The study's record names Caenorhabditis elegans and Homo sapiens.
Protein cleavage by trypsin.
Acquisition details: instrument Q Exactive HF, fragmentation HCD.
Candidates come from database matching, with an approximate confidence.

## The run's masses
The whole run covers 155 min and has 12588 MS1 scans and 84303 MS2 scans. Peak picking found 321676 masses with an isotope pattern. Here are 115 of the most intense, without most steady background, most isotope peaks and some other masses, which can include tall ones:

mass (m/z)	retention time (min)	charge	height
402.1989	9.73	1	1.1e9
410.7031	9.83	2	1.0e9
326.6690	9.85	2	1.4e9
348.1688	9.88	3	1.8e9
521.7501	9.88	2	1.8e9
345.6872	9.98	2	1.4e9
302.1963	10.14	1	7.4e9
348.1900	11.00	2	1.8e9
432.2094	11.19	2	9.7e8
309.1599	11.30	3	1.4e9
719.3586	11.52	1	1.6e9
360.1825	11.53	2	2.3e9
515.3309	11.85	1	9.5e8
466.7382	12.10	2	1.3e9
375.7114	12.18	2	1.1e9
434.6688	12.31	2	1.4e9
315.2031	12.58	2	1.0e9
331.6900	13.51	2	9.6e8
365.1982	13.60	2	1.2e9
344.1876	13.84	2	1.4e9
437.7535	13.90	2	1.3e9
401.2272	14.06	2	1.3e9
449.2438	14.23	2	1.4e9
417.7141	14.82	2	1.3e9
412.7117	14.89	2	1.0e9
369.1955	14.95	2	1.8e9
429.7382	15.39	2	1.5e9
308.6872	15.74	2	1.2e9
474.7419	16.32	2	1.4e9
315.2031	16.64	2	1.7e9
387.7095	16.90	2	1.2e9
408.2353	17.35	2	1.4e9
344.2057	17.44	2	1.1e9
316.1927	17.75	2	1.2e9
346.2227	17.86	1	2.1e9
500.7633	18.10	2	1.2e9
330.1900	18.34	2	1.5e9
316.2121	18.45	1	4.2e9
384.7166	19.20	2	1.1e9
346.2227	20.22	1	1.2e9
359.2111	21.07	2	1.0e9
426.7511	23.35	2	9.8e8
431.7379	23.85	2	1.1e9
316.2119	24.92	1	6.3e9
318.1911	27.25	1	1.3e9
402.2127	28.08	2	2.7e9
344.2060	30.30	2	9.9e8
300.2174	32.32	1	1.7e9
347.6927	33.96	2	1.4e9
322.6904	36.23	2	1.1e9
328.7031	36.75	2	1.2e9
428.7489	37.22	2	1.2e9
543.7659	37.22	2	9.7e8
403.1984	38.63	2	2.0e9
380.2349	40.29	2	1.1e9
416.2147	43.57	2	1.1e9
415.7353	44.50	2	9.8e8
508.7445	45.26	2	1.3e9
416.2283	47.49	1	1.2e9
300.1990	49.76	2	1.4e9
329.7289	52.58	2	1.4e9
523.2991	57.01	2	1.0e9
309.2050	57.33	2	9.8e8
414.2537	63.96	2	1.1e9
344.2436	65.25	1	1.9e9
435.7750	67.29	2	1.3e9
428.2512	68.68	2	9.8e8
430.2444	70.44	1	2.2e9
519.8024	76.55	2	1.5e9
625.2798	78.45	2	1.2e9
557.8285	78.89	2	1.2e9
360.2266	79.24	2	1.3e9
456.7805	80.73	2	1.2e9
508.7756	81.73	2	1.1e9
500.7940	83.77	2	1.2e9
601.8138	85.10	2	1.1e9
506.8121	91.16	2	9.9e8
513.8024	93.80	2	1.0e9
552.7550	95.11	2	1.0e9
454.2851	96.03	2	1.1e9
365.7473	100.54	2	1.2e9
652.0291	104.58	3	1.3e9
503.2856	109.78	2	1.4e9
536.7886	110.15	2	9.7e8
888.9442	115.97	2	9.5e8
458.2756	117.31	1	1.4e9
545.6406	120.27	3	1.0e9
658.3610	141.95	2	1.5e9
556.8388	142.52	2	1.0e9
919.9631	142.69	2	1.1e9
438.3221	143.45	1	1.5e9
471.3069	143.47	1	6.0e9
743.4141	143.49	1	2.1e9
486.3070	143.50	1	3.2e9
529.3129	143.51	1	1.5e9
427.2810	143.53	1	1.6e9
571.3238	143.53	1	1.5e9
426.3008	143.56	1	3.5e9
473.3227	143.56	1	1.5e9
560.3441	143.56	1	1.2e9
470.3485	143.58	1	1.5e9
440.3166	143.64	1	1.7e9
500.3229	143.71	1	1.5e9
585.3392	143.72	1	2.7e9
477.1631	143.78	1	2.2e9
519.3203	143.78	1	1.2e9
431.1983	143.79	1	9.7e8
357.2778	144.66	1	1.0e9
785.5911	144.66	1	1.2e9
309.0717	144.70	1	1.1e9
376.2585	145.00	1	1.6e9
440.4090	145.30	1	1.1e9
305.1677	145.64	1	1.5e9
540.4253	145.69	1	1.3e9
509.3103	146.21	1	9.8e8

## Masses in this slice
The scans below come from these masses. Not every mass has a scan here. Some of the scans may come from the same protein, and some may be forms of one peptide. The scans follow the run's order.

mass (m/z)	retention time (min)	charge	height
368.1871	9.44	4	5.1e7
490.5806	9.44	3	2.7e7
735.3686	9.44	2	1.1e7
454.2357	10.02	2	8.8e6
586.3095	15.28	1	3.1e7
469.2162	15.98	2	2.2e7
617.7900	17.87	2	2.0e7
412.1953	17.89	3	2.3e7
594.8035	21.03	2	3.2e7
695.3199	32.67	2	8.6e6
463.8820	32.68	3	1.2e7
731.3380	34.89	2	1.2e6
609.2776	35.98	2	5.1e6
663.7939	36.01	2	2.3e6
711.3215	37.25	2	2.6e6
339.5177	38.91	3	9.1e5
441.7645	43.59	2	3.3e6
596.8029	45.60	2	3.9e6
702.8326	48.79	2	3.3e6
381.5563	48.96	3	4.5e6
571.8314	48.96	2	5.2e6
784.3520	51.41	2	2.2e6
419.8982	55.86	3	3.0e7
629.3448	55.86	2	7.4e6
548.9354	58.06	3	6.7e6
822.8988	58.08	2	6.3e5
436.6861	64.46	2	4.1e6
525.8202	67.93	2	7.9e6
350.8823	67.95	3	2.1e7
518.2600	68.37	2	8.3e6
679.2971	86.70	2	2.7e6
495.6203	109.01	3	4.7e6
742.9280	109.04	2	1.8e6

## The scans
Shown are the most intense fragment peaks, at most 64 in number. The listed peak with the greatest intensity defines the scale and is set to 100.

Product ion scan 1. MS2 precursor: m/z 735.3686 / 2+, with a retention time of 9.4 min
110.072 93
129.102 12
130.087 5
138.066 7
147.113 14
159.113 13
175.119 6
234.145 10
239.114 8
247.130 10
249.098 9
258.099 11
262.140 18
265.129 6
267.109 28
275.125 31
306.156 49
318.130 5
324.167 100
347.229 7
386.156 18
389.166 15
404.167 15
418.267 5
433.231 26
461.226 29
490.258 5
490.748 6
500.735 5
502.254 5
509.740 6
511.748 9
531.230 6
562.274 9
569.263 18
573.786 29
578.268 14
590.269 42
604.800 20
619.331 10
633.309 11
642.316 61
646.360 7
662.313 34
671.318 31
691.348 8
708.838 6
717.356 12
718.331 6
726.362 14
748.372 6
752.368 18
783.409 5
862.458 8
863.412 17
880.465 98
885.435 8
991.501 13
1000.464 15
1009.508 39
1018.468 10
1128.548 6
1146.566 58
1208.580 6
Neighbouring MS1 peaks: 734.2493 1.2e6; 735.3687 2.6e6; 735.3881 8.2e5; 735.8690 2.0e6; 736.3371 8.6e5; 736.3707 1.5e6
Matched peaks: {"H immonium": 110.072, "y(1)-H2O": 129.102, "y(1)-NH3": 130.087, "y(1)": 147.113, "a(2)": 159.113, "internal-HE-CO": 239.114, "internal-HH-CO": 247.130, "internal-HE-H2O": 249.098, "y(2)": 262.140, "internal-HE": 267.109, "internal-HH": 275.125, "b(3)-H2O": 306.156, "b(3)": 324.167, "internal-HHE-H2O": 386.156, "internal-HHE": 404.167, "a(4)": 433.231, "b(4)": 461.226, "b(8)++": 490.748, "a(5)": 562.274, "y(9)++": 573.786, "b(5)": 590.269, "b(10)++": 604.800, "internal-PHRLD": 619.331, "y(10)-H2O++": 633.309, "y(10)++": 642.316, "b(11)++": 662.313, "parent-H2O++": 726.362, "y(6)": 783.409, "y(7)-H2O": 862.458, "y(7)": 880.465, "y(8)-H2O": 991.501, "y(8)": 1009.508, "y(9)-H2O": 1128.548, "y(9)": 1146.566}
Best hit: SVHHEPHRLDDK [confident, 99%]
Protein: Transmembrane protein (CELE_W05F2.3, Q9TYT8)

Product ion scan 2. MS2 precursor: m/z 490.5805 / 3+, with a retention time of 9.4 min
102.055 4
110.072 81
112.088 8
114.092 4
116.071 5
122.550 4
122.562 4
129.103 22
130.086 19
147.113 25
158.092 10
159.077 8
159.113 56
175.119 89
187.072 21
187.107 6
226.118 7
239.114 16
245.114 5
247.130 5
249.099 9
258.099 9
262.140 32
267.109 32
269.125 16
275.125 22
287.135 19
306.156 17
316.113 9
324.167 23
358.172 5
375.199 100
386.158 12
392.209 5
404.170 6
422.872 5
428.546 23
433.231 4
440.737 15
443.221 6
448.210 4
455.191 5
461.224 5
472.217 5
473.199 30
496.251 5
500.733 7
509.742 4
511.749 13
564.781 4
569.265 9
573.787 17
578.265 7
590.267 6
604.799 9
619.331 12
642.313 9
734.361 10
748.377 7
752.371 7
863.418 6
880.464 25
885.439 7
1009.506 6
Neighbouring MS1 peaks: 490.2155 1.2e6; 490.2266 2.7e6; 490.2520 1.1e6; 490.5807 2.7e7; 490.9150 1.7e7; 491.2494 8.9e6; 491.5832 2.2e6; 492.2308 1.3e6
The same neutral mass as scan 1, in a different charge state and at about the same time. Recurring here: that scan's b(5), b(10)++, y(1), y(2), y(7), y(8), y(9)++ and y(10)++.
Matched peaks: {"E immonium": 102.055, "H immonium": 110.072, "R-NH3 immonium": 112.088, "y(1)-H2O": 129.103, "y(1)-NH3": 130.086, "y(1)": 147.113, "a(2)": 159.113, "b(2)": 187.107, "y(2)-NH3": 245.114, "y(2)": 262.140, "b(3)-H2O": 306.156, "b(3)": 324.167, "internal-HHE-H2O": 386.158, "y(6)++": 392.209, "internal-HHE": 404.170, "y(10)+++": 428.546, "a(4)": 433.231, "y(7)++": 440.737, "b(4)": 461.224, "y(8)-H2O++": 496.251, "y(9)-H2O++": 564.781, "y(9)++": 573.787, "b(5)": 590.267, "b(10)++": 604.799, "internal-PHRLD": 619.331, "y(10)++": 642.313, "internal-PHRLDD": 734.361, "y(7)": 880.464, "y(8)": 1009.506}
Best hit: SVHHEPHRLDDK [confident, 99%]
Protein: Transmembrane protein (CELE_W05F2.3, Q9TYT8)

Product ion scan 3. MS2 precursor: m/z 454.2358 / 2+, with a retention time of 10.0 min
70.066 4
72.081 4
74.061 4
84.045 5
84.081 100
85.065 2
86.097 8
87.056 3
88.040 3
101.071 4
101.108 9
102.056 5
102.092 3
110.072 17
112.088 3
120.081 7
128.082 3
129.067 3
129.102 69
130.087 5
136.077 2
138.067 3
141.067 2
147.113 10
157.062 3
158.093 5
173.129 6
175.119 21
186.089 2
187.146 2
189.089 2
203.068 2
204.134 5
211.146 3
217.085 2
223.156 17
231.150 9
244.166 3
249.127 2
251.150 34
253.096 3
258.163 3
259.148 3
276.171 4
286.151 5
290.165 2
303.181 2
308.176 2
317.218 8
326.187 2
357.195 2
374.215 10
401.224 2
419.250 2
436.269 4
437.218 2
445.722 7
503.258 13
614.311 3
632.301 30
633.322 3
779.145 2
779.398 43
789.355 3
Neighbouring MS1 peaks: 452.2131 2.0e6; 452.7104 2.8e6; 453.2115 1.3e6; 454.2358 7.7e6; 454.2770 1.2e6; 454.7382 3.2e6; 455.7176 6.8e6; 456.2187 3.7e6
Matched peaks: {"E-H2O immonium": 84.045, "K-NH3 immonium": 84.081, "Q immonium": 101.071, "a(1)": 101.108, "E immonium": 102.056, "R-NH3 immonium": 112.088, "F immonium": 120.081, "y(1)-NH3": 158.093, "y(1)": 175.119, "b(2)-H2O": 258.163, "b(2)-NH3": 259.148, "b(2)": 276.171, "y(2)-NH3": 286.151, "y(2)": 303.181, "y(3)": 374.215, "parent-NH3++": 445.722, "y(4)": 503.258, "y(5)": 632.301}
Best hit: KFEEAQR [confident, 99%]
Protein: Intermediate filament protein ifa-2 (mua-6, O02365)

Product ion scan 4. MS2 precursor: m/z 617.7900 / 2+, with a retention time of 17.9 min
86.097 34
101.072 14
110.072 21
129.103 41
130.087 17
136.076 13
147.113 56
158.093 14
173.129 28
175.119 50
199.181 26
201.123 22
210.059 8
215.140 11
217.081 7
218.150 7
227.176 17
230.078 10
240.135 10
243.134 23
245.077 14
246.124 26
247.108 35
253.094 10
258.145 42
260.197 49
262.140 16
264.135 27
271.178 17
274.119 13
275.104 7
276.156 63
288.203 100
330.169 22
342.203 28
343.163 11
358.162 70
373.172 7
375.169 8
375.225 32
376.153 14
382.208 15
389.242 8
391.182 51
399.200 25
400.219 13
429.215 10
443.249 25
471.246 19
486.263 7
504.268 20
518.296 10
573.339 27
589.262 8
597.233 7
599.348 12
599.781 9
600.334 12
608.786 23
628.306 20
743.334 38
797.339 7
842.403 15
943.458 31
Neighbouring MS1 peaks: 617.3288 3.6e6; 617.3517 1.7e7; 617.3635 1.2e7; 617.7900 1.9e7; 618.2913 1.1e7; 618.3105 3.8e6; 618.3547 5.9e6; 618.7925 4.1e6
Matched peaks: {"a(1)": 101.072, "H immonium": 110.072, "y(1)-H2O": 129.103, "y(1)-NH3": 130.087, "Y immonium": 136.076, "y(1)": 147.113, "y(2)": 262.140, "a(2)": 264.135, "b(2)-H2O": 274.119, "b(2)-NH3": 275.104, "b(3)-H2O": 375.169, "b(3)-NH3": 376.153, "y(3)": 399.200, "b(5)-H2O": 589.262, "parent-H2O++": 608.786, "y(5)": 628.306, "y(6)": 743.334, "y(7)": 842.403, "y(8)": 943.458}
Best hit: QYTVDTQHDK [confident, 99%]
Protein: 26S proteasome non-ATPase regulatory subunit 1 (rpn-2, Q18115)

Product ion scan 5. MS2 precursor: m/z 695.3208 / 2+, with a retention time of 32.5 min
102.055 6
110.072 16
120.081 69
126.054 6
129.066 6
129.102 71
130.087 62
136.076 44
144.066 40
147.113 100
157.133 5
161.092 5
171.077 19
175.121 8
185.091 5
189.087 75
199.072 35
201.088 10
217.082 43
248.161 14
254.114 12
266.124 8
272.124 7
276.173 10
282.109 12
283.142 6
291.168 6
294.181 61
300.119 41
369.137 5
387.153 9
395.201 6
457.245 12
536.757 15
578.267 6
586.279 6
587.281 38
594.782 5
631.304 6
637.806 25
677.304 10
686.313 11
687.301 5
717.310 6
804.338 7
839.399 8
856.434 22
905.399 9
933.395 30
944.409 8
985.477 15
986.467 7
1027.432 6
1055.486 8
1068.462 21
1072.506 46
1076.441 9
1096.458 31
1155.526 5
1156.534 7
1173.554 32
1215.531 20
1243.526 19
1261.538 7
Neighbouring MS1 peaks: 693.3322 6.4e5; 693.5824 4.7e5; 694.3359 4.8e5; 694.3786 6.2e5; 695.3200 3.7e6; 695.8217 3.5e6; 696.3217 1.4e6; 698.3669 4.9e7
Matched peaks: {"E immonium": 102.055, "F immonium": 120.081, "y(1)-H2O": 129.102, "y(1)-NH3": 130.087, "Y immonium": 136.076, "y(1)": 147.113, "a(2)": 189.087, "b(2)-H2O": 199.072, "b(2)": 217.082, "y(2)-H2O": 276.173, "y(2)": 294.181, "b(3)-H2O": 300.119, "b(4)-H2O": 387.153, "y(3)": 457.245, "y(8)++": 536.757, "y(9)++": 587.281, "y(10)++": 637.806, "parent-H2O++": 686.313, "y(6)-NH3": 839.399, "y(6)": 856.434, "a(8)": 905.399, "b(8)": 933.395, "y(7)": 985.477, "y(8)-NH3": 1055.486, "a(9)": 1068.462, "y(8)": 1072.506, "b(9)": 1096.458, "y(9)-NH3": 1156.534, "y(9)": 1173.554, "a(10)": 1215.531, "b(10)": 1243.526}
Best hit: DTTSENREYFK [confident, 99%]
Protein: Intermediate filament protein ifa-2 (mua-6, O02365) (or a close relative)

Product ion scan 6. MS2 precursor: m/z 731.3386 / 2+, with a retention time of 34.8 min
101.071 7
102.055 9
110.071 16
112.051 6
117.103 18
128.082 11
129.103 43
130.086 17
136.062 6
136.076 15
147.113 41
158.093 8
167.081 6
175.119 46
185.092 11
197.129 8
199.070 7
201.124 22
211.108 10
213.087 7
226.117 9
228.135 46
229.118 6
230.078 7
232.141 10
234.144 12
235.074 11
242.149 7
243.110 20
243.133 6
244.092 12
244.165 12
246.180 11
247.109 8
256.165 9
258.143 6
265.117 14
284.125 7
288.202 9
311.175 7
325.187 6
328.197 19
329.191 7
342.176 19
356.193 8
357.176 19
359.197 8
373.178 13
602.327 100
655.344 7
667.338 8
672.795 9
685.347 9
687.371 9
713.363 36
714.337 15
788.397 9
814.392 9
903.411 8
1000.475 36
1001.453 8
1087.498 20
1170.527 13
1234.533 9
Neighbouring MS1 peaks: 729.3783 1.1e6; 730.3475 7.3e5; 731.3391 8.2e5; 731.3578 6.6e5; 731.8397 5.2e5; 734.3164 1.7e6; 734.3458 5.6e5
Matched peaks: {"Q immonium": 101.071, "y(1)-NH3": 158.093, "y(1)": 175.119, "b(2)-NH3": 211.108, "b(2)": 228.135, "internal-PDA": 284.125, "b(3)-CH4SO": 311.175, "y(6)": 602.327, "y(13)-H2O++": 672.795, "y(8)": 788.397, "y(9)": 903.411, "y(10)": 1000.475, "y(11)": 1087.498, "y(12)": 1234.533}
Best hit: VQM(ox)SPDADPSSGVR [confident, 99%]
Protein: K Homology domain-containing protein (fubl-1, Q17936)

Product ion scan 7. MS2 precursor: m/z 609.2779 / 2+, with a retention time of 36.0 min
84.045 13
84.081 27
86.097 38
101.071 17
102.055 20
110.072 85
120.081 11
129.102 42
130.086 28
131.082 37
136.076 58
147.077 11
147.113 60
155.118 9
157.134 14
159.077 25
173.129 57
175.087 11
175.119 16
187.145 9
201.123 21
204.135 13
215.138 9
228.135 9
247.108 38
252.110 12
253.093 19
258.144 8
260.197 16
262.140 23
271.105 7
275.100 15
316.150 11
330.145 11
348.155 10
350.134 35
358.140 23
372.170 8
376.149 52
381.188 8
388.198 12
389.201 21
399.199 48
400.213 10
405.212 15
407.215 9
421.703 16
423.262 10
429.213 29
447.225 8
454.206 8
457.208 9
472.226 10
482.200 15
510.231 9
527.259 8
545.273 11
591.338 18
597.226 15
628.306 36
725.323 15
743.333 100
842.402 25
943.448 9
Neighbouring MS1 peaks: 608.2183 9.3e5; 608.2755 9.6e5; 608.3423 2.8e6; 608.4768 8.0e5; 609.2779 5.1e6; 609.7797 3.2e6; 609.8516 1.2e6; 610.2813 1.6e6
Relative to scan 4, this peptide measures about 17.02 Da lighter. Recurring here: that scan's y(1), y(2), y(3), y(5), y(6), y(7) and y(8).
Matched peaks: {"a(1)": 84.045, "K-NH3 immonium": 84.081, "Q immonium": 101.071, "H immonium": 110.072, "y(1)-H2O": 129.102, "y(1)-NH3": 130.086, "Y immonium": 136.076, "y(1)": 147.113, "internal-TV-CO": 173.129, "internal-TV": 201.123, "a(2)": 247.108, "internal-HD": 253.093, "y(2)": 262.140, "b(2)": 275.100, "internal-TVD": 316.150, "a(3)": 348.155, "b(3)-H2O": 358.140, "y(6)++": 372.170, "b(3)": 376.149, "y(3)-H2O": 381.188, "y(3)": 399.199, "y(7)++": 421.703, "b(4)-H2O": 457.208, "y(8)++": 472.226, "internal-DTQH": 482.200, "y(4)-NH3": 510.231, "y(4)": 527.259, "y(5)": 628.306, "y(6)-H2O": 725.323, "y(6)": 743.333, "y(7)": 842.402, "y(8)": 943.448}
Best hit: (pyro)-QYTVDTQHDK [confident, 99%]
Protein: 26S proteasome non-ATPase regulatory subunit 1 (rpn-2, Q18115)

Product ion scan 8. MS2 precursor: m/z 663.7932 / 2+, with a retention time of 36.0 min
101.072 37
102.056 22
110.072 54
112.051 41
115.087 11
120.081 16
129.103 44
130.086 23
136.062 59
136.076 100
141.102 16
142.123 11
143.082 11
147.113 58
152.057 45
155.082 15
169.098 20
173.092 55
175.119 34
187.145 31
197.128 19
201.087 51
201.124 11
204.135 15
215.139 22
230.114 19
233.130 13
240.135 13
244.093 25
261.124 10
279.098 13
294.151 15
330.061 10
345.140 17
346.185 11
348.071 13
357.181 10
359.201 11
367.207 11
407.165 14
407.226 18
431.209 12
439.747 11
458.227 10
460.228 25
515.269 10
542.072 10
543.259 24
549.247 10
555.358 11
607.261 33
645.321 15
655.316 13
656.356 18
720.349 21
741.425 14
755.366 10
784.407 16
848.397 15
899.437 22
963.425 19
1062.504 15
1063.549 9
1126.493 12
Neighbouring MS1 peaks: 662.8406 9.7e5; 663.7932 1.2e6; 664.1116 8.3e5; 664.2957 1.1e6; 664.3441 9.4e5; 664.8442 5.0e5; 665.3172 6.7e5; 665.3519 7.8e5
Matched peaks: {"Q immonium": 101.072, "E immonium": 102.056, "Y immonium": 136.076, "a(2)": 173.092, "y(1)": 175.119, "b(2)": 201.087, "y(3)": 346.185, "y(4)": 460.228, "y(5)": 607.261, "y(6)": 720.349, "y(7)-CH4SO": 784.407, "y(7)": 848.397, "y(8)-CH4SO": 899.437, "y(8)": 963.425, "y(9)-CH4SO": 1062.504, "y(9)": 1126.493}
Best hit: AEYDQIM(ox)NGNR [confident, 99%]
Protein: Intermediate filament protein ifa-2 (mua-6, O02365)

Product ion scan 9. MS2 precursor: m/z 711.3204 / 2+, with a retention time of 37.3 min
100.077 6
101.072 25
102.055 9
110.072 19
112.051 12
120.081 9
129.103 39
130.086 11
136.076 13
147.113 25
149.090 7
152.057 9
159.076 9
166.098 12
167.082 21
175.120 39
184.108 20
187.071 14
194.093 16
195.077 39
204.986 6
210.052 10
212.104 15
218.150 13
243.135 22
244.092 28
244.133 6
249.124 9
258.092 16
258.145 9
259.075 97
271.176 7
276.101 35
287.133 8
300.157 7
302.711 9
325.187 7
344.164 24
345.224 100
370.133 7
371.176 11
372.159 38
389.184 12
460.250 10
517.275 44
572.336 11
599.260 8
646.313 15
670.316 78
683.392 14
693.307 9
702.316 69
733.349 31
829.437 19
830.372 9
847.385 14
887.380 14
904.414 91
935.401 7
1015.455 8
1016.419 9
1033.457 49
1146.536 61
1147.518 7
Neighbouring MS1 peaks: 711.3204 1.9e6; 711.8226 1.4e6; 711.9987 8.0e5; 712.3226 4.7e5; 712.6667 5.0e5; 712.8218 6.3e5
Matched peaks: {"a(1)": 101.072, "E immonium": 102.055, "internal-EG-CO": 159.076, "y(1)": 175.120, "internal-EG": 187.071, "b(2)-CH4SO": 212.104, "internal-LE": 243.135, "b(2)-H2O": 258.092, "b(2)-NH3": 259.075, "y(2)-NH3": 271.176, "b(2)": 276.101, "internal-LEG": 300.157, "b(3)-CH4SO": 325.187, "y(3)": 345.224, "b(3)-H2O": 371.176, "b(3)-NH3": 372.159, "b(3)": 389.184, "y(4)": 460.250, "y(5)": 517.275, "y(6)": 646.313, "parent-H2O++": 702.316, "y(7)": 733.349, "y(8)-NH3": 830.372, "y(8)": 847.385, "y(9)-NH3": 887.380, "y(9)": 904.414, "y(10)-H2O": 1015.455, "y(10)-NH3": 1016.419, "y(10)": 1033.457, "y(11)": 1146.536}
Best hit: QM(ox)LEGNSEGN(deam)GLR [confident, 99%]
Protein: Intermediate filament protein ifa-2 (mua-6, O02365)

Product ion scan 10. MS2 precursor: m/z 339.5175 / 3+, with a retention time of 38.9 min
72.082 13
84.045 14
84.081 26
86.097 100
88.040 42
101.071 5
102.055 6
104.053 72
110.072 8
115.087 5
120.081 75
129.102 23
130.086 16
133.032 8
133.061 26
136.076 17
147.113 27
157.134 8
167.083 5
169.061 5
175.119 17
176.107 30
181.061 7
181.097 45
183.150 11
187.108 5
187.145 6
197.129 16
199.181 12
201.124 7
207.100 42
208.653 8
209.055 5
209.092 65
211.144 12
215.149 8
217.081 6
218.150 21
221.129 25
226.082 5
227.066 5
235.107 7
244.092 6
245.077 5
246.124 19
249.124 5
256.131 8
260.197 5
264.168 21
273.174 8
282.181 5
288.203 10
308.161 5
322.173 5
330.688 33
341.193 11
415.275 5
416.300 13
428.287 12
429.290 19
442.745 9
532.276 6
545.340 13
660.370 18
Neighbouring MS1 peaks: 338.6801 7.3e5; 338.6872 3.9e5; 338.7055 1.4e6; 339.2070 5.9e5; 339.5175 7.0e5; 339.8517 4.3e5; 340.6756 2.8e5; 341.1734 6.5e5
Matched peaks: {"E-H2O immonium": 84.045, "K-NH3 immonium": 84.081, "L/I immonium": 86.097, "a(1)": 88.040, "Q immonium": 101.071, "E immonium": 102.055, "y(1)-H2O": 129.102, "y(1)-NH3": 130.086, "y(1)": 147.113, "y(3)++": 208.653, "b(2)-H2O": 226.082, "b(2)-NH3": 227.066, "b(2)": 244.092, "y(4)-H2O++": 264.168, "y(4)++": 273.174, "y(5)-NH3++": 322.173, "y(5)++": 330.688, "y(3)": 416.300, "y(7)-NH3++": 442.745, "y(4)": 545.340, "y(5)": 660.370}
Best hit: DQLDELRK [confident, 98%]
Protein: Intermediate filament protein ifa-2 (mua-6, O02365) (or a close relative)

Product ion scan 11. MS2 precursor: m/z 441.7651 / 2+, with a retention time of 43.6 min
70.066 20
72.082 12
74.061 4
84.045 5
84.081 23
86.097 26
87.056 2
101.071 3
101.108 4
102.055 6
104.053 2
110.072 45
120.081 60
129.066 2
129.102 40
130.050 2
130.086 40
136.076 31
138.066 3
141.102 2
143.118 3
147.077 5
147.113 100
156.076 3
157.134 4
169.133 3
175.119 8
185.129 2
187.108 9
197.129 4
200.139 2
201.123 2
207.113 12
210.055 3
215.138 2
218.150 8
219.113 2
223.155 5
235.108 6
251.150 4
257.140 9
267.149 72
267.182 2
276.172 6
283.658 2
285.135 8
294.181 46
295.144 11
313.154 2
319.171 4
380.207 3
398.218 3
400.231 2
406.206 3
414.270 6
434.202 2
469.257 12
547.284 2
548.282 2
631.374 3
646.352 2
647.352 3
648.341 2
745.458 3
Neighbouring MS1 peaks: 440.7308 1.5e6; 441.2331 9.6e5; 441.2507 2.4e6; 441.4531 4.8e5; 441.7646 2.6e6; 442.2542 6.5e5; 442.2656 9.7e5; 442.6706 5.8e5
Matched peaks: {"P immonium": 70.066, "V immonium": 72.082, "K-NH3 immonium": 84.081, "L/I immonium": 86.097, "K immonium": 101.108, "H immonium": 110.072, "F immonium": 120.081, "y(1)-H2O": 129.102, "y(1)-NH3": 130.086, "y(1)": 147.113, "internal-LA-CO": 157.134, "internal-PV-CO": 169.133, "internal-LA": 185.129, "internal-PV": 197.129, "y(2)-H2O": 200.139, "y(2)-NH3": 201.123, "y(2)": 218.150, "a(2)": 257.140, "b(5)++": 283.658, "b(2)": 285.135, "b(3)-H2O": 380.207, "b(3)": 398.218, "y(4)": 414.270, "b(4)": 469.257, "y(7)": 745.458}
Best hit: HFLAPVAK [confident, 99%]
Protein: Flap endonuclease 1 (crn-1, Q9N3T2)

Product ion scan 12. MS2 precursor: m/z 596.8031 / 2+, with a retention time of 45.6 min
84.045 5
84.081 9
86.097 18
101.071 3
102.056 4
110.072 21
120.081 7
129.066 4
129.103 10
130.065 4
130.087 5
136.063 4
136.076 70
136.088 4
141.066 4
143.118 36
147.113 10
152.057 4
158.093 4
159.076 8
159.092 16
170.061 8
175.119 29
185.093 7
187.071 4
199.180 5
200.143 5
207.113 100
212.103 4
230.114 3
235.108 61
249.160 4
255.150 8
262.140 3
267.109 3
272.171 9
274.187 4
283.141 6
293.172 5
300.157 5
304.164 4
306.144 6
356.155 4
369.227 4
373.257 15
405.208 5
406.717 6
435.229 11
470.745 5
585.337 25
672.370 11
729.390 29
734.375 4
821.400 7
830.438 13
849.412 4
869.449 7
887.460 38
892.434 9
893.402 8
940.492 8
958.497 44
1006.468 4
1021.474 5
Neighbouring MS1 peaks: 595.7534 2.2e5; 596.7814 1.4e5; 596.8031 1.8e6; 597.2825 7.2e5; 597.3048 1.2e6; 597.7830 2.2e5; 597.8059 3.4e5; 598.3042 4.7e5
Matched peaks: {"internal-AG-CO": 101.071, "internal-AG": 129.066, "Y immonium": 136.076, "internal-GT-H2O": 141.066, "y(1)-NH3": 158.093, "internal-GT": 159.076, "y(1)": 175.119, "internal-SP": 185.093, "a(2)": 207.113, "internal-AGT-H2O": 212.103, "internal-AGT": 230.114, "b(2)": 235.108, "y(2)": 274.187, "b(3)": 306.144, "y(3)": 373.257, "y(8)-H2O++": 406.717, "y(9)-H2O++": 435.229, "y(10)-H2O++": 470.745, "y(5)": 585.337, "y(6)": 672.370, "y(7)": 729.390, "y(8)": 830.438, "y(9)-H2O": 869.449, "y(9)": 887.460, "y(10)-H2O": 940.492, "y(10)": 958.497}
Best hit: AYAGTGSPDVVR [confident, 99%]
Protein: 26S proteasome non-ATPase regulatory subunit 1 (rpn-2, Q18115)

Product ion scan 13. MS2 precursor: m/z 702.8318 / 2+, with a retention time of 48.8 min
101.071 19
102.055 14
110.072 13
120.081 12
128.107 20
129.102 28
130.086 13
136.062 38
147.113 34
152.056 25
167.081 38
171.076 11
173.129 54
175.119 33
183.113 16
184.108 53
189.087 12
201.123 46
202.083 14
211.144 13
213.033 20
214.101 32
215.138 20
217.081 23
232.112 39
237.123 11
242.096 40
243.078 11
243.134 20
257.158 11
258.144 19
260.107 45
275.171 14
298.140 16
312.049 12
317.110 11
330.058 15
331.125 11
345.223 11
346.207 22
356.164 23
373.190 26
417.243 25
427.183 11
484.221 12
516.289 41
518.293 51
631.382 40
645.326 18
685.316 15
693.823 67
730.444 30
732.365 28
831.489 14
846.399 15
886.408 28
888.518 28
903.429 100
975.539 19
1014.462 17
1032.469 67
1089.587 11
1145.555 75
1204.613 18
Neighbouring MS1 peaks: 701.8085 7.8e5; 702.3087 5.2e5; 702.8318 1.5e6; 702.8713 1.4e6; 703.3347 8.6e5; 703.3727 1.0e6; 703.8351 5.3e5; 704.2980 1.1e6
Matched peaks: {"a(1)": 101.071, "E immonium": 102.055, "y(1)": 175.119, "internal-SE-CO": 189.087, "internal-NS": 202.083, "internal-LE-CO": 215.138, "internal-SE": 217.081, "a(2)": 232.112, "b(2)-H2O": 242.096, "b(2)-NH3": 243.078, "internal-LE": 243.134, "b(2)": 260.107, "internal-NSE": 331.125, "y(3)": 345.223, "b(3)-NH3": 356.164, "b(3)": 373.190, "b(4)-H2O": 484.221, "y(5)": 516.289, "y(6)": 645.326, "parent-H2O++": 693.823, "y(7)": 732.365, "y(8)": 846.399, "y(9)-NH3": 886.408, "y(9)": 903.429, "y(10)-H2O": 1014.462, "y(10)": 1032.469, "y(11)": 1145.555}
Best hit: QMLEGNSEGNGLR [confident, 99%]
Protein: Intermediate filament protein ifa-2 (mua-6, O02365)

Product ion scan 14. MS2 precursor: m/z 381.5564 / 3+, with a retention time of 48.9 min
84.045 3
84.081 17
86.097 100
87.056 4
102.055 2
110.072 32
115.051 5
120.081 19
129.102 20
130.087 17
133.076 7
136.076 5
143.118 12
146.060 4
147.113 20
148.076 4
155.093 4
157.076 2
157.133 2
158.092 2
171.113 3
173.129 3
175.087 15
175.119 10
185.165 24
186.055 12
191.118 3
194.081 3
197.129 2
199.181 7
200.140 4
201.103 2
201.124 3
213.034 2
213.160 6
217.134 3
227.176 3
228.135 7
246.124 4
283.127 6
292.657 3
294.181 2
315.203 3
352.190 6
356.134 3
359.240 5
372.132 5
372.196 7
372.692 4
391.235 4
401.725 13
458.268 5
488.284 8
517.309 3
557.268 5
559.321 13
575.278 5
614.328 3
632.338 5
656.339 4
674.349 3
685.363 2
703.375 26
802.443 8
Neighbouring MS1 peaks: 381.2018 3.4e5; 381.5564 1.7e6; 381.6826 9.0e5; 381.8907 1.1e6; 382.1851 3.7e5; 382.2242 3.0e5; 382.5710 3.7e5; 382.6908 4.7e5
Matched peaks: {"K-NH3 immonium": 84.081, "L/I immonium": 86.097, "a(2)": 87.056, "b(2)": 115.051, "y(1)-H2O": 129.102, "y(1)-NH3": 130.087, "internal-GI-CO": 143.118, "y(1)": 147.113, "internal-GI": 171.113, "internal-IV-CO": 185.165, "internal-II-CO": 199.181, "a(3)": 200.140, "internal-IV": 213.160, "internal-II": 227.176, "b(3)": 228.135, "y(6)++": 352.190, "y(7)++": 401.725, "y(8)++": 458.268, "y(4)": 517.309, "y(5)-H2O": 614.328, "y(5)": 632.338, "y(6)-H2O": 685.363, "y(6)": 703.375, "y(7)": 802.443}
Best hit: GGIIVADRVDK [confident, 99%]
Protein: 26S proteasome non-ATPase regulatory subunit 1 (rpn-2, Q18115)

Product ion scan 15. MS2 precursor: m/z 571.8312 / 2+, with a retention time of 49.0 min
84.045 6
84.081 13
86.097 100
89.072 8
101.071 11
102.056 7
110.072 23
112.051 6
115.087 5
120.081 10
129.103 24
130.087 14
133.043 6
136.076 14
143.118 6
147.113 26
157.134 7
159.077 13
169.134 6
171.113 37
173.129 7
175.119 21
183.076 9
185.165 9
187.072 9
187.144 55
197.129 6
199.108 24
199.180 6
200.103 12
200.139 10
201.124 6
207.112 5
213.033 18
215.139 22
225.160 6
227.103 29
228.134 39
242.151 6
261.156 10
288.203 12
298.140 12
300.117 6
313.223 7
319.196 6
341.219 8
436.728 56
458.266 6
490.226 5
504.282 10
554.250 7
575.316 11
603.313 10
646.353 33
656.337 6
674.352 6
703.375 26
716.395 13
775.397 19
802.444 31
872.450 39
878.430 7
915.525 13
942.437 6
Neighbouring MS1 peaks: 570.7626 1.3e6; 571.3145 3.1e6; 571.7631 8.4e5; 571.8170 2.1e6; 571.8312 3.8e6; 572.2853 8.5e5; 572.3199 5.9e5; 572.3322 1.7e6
The same neutral mass as scan 14, in a different charge state and at about the same time. The peaks in common include scan 14's b(3), y(1), y(6), y(7) and y(8)++.
Matched peaks: {"K-NH3 immonium": 84.081, "L/I immonium": 86.097, "y(1)-H2O": 129.103, "y(1)-NH3": 130.087, "y(1)": 147.113, "a(3)": 200.139, "b(3)": 228.134, "a(4)": 313.223, "b(4)": 341.219, "y(8)++": 458.266, "y(6)": 703.375, "y(7)": 802.444, "y(8)": 915.525}
Best hit: GGIIVADRVDK [fairly confident, 90%]
Protein: 26S proteasome non-ATPase regulatory subunit 1 (rpn-2, Q18115)

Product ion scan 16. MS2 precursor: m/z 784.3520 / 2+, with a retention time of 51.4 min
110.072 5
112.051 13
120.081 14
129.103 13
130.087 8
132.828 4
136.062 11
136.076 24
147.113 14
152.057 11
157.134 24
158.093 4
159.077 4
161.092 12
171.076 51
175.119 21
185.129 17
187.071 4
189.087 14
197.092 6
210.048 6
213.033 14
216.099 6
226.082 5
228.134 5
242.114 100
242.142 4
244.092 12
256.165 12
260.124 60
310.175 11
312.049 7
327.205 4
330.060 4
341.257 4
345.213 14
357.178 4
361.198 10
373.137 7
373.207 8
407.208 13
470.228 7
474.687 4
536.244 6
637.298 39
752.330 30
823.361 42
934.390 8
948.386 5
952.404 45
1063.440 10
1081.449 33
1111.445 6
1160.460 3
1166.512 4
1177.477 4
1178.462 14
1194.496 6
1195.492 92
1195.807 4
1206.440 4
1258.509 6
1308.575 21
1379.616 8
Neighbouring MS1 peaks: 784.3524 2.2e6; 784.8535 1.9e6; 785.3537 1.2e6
Matched peaks: {"internal-AI-CO": 157.134, "y(1)-NH3": 158.093, "internal-SA": 159.077, "a(2)": 161.092, "b(2)-H2O": 171.076, "y(1)": 175.119, "internal-AI": 185.129, "internal-AD": 187.071, "b(2)": 189.087, "internal-NE-CO": 216.099, "internal-NE-H2O": 226.082, "internal-IN": 228.134, "b(3)-H2O": 242.114, "internal-NE": 244.092, "b(3)": 260.124, "a(4)": 345.213, "internal-INE": 357.178, "internal-NEE": 373.137, "b(4)": 373.207, "y(3)": 407.208, "b(5)-NH3": 470.228, "y(5)": 637.298, "y(6)": 752.330, "y(7)": 823.361, "y(8)-H2O": 934.390, "y(8)": 952.404, "y(9)-H2O": 1063.440, "y(9)": 1081.449, "y(10)-H2O": 1177.477, "y(10)-NH3": 1178.462, "y(10)": 1195.492, "y(11)": 1308.575, "y(12)": 1379.616}
Best hit: TSAINEEADTETMR [confident, 99%]
Protein: Intermediate filament protein ifa-2 (mua-6, O02365)

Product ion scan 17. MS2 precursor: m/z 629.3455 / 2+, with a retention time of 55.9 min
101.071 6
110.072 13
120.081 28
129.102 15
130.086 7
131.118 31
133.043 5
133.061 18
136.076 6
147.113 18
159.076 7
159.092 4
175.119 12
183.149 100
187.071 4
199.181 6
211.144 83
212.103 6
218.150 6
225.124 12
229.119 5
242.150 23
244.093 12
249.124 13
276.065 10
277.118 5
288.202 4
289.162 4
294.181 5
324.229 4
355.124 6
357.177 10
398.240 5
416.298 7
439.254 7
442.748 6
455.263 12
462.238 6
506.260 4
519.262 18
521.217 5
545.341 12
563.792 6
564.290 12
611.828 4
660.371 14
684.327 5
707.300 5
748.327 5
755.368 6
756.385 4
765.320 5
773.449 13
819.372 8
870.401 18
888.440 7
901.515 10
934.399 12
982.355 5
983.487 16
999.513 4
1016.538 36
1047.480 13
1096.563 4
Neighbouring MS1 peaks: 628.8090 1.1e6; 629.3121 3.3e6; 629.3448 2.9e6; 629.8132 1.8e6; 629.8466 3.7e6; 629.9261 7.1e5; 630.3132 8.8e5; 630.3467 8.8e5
Compared with scan 10, the neutral mass is about 241.15 Da heavier. Recurring here: that scan's y(1), y(3), y(4) and y(5).
Matched peaks: {"Q immonium": 101.071, "y(1)-H2O": 129.102, "y(1)-NH3": 130.086, "y(1)": 147.113, "b(2)-NH3": 225.124, "b(2)": 242.150, "b(3)": 357.177, "y(3)": 416.298, "y(7)-NH3++": 442.748, "y(4)": 545.341, "y(9)-H2O++": 563.792, "y(9)-NH3++": 564.290, "y(5)": 660.371, "y(6)": 773.449, "y(7)": 901.515, "y(8)-NH3": 999.513, "y(8)": 1016.538}
Best hit: LQDQLDELRK [confident, 99%]
Protein: Intermediate filament protein ifa-2 (mua-6, O02365)

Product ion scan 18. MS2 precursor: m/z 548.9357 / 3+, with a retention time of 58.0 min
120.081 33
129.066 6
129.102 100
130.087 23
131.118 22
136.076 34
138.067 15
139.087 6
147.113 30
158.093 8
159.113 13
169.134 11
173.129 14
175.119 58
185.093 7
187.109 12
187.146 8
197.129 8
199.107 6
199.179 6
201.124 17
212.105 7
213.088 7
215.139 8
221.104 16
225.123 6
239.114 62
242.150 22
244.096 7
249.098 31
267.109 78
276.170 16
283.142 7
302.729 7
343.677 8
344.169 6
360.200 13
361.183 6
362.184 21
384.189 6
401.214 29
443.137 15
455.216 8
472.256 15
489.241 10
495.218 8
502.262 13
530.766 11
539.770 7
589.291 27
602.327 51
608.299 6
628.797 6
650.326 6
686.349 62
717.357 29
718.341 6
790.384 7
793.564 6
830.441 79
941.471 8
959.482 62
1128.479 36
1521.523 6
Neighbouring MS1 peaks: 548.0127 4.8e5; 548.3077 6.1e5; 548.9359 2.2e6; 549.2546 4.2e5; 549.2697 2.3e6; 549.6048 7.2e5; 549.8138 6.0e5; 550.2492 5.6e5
Matched peaks: {"F immonium": 120.081, "y(1)-NH3": 158.093, "y(1)": 175.119, "b(2)-NH3": 225.123, "b(2)": 242.150, "y(6)++": 343.677, "y(3)-NH3": 384.189, "y(3)": 401.214, "y(4)": 502.262, "y(5)": 589.291, "y(11)++": 628.797, "y(6)": 686.349, "y(10)": 1128.479}
Best hit: IQFKPDDDPSTPER [confident, 99%]
Protein: K Homology domain-containing protein (fubl-1, Q17936)

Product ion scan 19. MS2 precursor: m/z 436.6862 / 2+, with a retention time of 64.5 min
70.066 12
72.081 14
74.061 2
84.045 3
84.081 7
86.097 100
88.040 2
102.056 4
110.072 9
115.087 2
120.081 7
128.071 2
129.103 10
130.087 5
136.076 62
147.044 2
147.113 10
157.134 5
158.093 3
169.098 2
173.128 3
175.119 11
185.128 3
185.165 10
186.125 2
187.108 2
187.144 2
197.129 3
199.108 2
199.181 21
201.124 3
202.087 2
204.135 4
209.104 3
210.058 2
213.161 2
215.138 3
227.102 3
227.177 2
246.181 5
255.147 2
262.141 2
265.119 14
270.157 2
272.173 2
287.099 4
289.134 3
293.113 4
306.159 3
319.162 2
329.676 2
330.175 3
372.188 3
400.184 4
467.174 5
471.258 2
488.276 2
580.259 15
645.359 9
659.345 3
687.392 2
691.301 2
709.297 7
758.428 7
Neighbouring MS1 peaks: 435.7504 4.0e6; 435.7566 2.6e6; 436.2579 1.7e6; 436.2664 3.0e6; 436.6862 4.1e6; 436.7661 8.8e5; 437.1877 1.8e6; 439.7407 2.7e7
Matched peaks: none
Best hit: no reliable match

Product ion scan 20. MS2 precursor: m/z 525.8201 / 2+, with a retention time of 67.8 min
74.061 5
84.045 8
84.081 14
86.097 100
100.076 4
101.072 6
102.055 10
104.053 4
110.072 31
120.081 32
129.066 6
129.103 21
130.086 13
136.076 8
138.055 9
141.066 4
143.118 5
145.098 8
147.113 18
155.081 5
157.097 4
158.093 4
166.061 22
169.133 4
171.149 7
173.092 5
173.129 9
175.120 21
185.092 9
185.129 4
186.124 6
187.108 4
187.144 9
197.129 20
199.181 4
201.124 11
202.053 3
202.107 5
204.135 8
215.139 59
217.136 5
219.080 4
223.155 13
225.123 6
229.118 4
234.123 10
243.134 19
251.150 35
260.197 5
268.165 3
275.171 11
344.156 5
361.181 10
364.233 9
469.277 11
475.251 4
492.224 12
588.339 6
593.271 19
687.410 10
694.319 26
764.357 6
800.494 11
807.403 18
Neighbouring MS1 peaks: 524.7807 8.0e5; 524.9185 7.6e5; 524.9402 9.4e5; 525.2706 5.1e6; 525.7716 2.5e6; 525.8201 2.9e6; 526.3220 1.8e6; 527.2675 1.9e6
Matched peaks: {"E-H2O immonium": 84.045, "K-NH3 immonium": 84.081, "L/I immonium": 86.097, "E immonium": 102.055, "H immonium": 110.072, "y(1)-H2O": 129.103, "y(1)-NH3": 130.086, "y(1)": 147.113, "y(2)-H2O": 186.124, "y(2)-NH3": 187.108, "y(2)": 204.135, "a(2)": 223.155, "b(2)": 251.150, "y(3)": 275.171, "b(3)": 364.233, "y(9)++": 469.277, "y(5)": 475.251, "y(6)": 588.339, "y(7)": 687.410, "y(8)": 800.494}
Best hit: IHLVIAEAGK [confident, 99%]
Protein: Proteasome subunit beta type-1 (pbs-6, P34286)

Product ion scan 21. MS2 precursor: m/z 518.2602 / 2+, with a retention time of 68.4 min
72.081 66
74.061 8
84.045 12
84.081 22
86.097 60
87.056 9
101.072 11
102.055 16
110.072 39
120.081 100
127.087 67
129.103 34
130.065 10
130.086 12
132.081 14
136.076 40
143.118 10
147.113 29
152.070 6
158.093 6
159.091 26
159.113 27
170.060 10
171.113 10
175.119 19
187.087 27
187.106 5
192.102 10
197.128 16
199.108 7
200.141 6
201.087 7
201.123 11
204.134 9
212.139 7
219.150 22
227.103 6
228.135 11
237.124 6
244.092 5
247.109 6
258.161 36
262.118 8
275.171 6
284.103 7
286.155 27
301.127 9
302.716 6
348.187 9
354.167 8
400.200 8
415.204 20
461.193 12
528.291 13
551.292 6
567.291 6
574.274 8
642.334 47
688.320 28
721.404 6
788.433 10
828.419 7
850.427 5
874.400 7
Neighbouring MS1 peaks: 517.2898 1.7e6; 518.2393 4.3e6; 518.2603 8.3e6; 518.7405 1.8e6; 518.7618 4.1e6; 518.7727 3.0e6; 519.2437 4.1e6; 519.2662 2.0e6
Matched peaks: {"V immonium": 72.081, "T immonium": 74.061, "K-NH3 immonium": 84.081, "N immonium": 87.056, "F immonium": 120.081, "y(1)-H2O": 129.103, "y(1)-NH3": 130.086, "y(1)": 147.113, "y(2)-NH3": 187.106, "b(2)": 201.123, "y(2)": 204.134, "internal-DAG": 244.092, "y(3)": 275.171, "y(7)": 688.320}
Best hit: VTFNSPDAGK [fairly confident, 85%]
Protein: Major sperm protein (C10H11.7, P91035)

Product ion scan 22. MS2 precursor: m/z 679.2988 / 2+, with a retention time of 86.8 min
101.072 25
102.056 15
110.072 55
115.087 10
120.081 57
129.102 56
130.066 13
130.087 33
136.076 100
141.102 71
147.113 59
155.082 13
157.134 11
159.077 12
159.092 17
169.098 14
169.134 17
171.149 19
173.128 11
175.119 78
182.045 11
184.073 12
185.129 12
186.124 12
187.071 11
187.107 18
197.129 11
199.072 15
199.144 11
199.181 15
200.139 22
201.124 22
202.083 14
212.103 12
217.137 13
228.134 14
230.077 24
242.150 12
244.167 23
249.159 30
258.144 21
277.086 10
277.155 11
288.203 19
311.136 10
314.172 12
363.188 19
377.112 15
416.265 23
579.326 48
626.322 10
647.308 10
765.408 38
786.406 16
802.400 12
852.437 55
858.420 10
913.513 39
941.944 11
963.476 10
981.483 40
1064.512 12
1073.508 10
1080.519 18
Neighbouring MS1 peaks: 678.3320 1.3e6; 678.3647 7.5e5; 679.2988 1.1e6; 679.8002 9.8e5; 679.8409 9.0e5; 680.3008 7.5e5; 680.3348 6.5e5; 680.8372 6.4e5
Matched peaks: {"Q immonium": 101.072, "E immonium": 102.056, "Y immonium": 136.076, "W immonium": 159.092, "y(1)": 175.119, "a(2)": 202.083, "b(2)": 230.077, "y(2)": 288.203, "b(3)": 377.112, "y(3)": 416.265, "y(4)": 579.326, "y(5)": 765.408, "y(6)": 852.437, "y(7)-H2O": 963.476, "y(7)": 981.483, "y(8)-CH4SO": 1064.512}
Best hit: NDM(ox)ESWYQLR [confident, 99%]
Protein: Intermediate filament protein ifa-2 (mua-6, O02365)

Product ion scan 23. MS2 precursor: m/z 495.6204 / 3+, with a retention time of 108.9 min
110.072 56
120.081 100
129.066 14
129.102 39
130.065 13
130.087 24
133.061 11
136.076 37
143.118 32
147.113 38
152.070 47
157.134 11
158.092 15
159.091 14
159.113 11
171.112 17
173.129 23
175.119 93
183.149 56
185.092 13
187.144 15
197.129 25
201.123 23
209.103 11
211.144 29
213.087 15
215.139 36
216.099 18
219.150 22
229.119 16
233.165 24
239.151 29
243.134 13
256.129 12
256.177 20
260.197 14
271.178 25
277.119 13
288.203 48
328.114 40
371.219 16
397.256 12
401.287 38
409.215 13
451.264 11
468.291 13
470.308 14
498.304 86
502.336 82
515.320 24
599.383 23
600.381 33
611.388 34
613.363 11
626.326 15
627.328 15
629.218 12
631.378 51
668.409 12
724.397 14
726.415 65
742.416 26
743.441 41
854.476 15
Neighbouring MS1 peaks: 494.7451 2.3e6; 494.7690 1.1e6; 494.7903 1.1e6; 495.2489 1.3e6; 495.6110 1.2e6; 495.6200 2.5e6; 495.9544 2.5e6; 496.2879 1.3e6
Matched peaks: {"b(2)-NH3++": 120.081, "y(1)-NH3": 158.092, "y(1)": 175.119, "internal-TL-CO": 187.144, "internal-TL-H2O": 197.129, "internal-LD-CO": 201.123, "internal-TL": 215.139, "internal-LD": 229.119, "b(2)-NH3": 239.151, "internal-IE": 243.134, "b(2)": 256.177, "y(2)-NH3": 271.178, "y(2)": 288.203, "y(6)-H2O++": 371.219, "y(3)": 401.287, "a(4)": 470.308, "b(4)": 498.304, "y(4)": 502.336, "b(5)": 611.388, "y(5)-H2O": 613.363, "y(5)": 631.378, "b(6)": 726.415, "y(6)-NH3": 742.416, "b(7)": 854.476}
Best hit: VRIELDQETLLR [confident, 99%]
Protein: Intermediate filament protein ifa-2 (mua-6, O02365)

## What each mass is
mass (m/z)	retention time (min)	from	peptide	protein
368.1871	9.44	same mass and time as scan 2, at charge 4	SVHHEPHRLDDK	Transmembrane protein (Q9TYT8)
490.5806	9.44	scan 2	SVHHEPHRLDDK	Transmembrane protein (Q9TYT8)
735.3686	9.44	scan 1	SVHHEPHRLDDK	Transmembrane protein (Q9TYT8)
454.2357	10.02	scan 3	KFEEAQR	mua-6
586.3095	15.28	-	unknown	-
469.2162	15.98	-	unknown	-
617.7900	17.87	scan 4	QYTVDTQHDK	rpn-2
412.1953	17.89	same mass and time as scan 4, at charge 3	QYTVDTQHDK	rpn-2
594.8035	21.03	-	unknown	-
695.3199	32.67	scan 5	DTTSENREYFK	mua-6 (or a close relative)
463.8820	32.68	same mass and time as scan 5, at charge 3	DTTSENREYFK	mua-6 (or a close relative)
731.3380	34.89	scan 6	VQM(ox)SPDADPSSGVR	fubl-1
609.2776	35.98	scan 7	(pyro)-QYTVDTQHDK	rpn-2
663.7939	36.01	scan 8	AEYDQIM(ox)NGNR	mua-6
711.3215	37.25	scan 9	QM(ox)LEGNSEGN(deam)GLR	mua-6
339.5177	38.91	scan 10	DQLDELRK	mua-6 (or a close relative)
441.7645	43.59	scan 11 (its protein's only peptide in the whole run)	HFLAPVAK	crn-1 (rests on one peptide)
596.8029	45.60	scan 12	AYAGTGSPDVVR	rpn-2
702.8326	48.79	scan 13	QMLEGNSEGNGLR	mua-6
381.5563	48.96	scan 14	GGIIVADRVDK	rpn-2
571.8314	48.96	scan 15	GGIIVADRVDK	rpn-2
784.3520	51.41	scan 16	TSAINEEADTETMR	mua-6
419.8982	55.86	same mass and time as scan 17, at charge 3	LQDQLDELRK	mua-6
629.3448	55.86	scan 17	LQDQLDELRK	mua-6
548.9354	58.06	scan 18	IQFKPDDDPSTPER	fubl-1
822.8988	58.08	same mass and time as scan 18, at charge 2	IQFKPDDDPSTPER	fubl-1
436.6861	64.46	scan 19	unknown	-
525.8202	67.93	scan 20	IHLVIAEAGK	pbs-6
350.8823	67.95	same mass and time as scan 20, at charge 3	IHLVIAEAGK	pbs-6
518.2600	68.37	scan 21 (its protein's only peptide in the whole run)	VTFNSPDAGK	C10H11.7 (rests on one peptide)
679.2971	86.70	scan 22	NDM(ox)ESWYQLR	mua-6
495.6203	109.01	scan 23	VRIELDQETLLR	mua-6
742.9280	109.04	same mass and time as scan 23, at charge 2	VRIELDQETLLR	mua-6

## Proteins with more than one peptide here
- Scans 3, 5, 8, 9, 10, 13, 16, 17, 22 and 23: 9 peptides of Intermediate filament protein ifa-2 (mua-6, O02365). These scans cover residues 149-165, 219-230, 265-275, 287-307, 415-427 and 436-449 of its 581 residues. 2 of the peptides could also come from a close relative.
- Scans 4, 7, 12, 14 and 15: 3 peptides of 26S proteasome non-ATPase regulatory subunit 1 (rpn-2, Q18115). These scans cover residues 512-521, 568-579 and 917-927 of its 965 residues.
- Scans 6 and 18: 2 peptides of K Homology domain-containing protein (fubl-1, Q17936). These scans cover residues 103-116 and 282-295 of its 611 residues.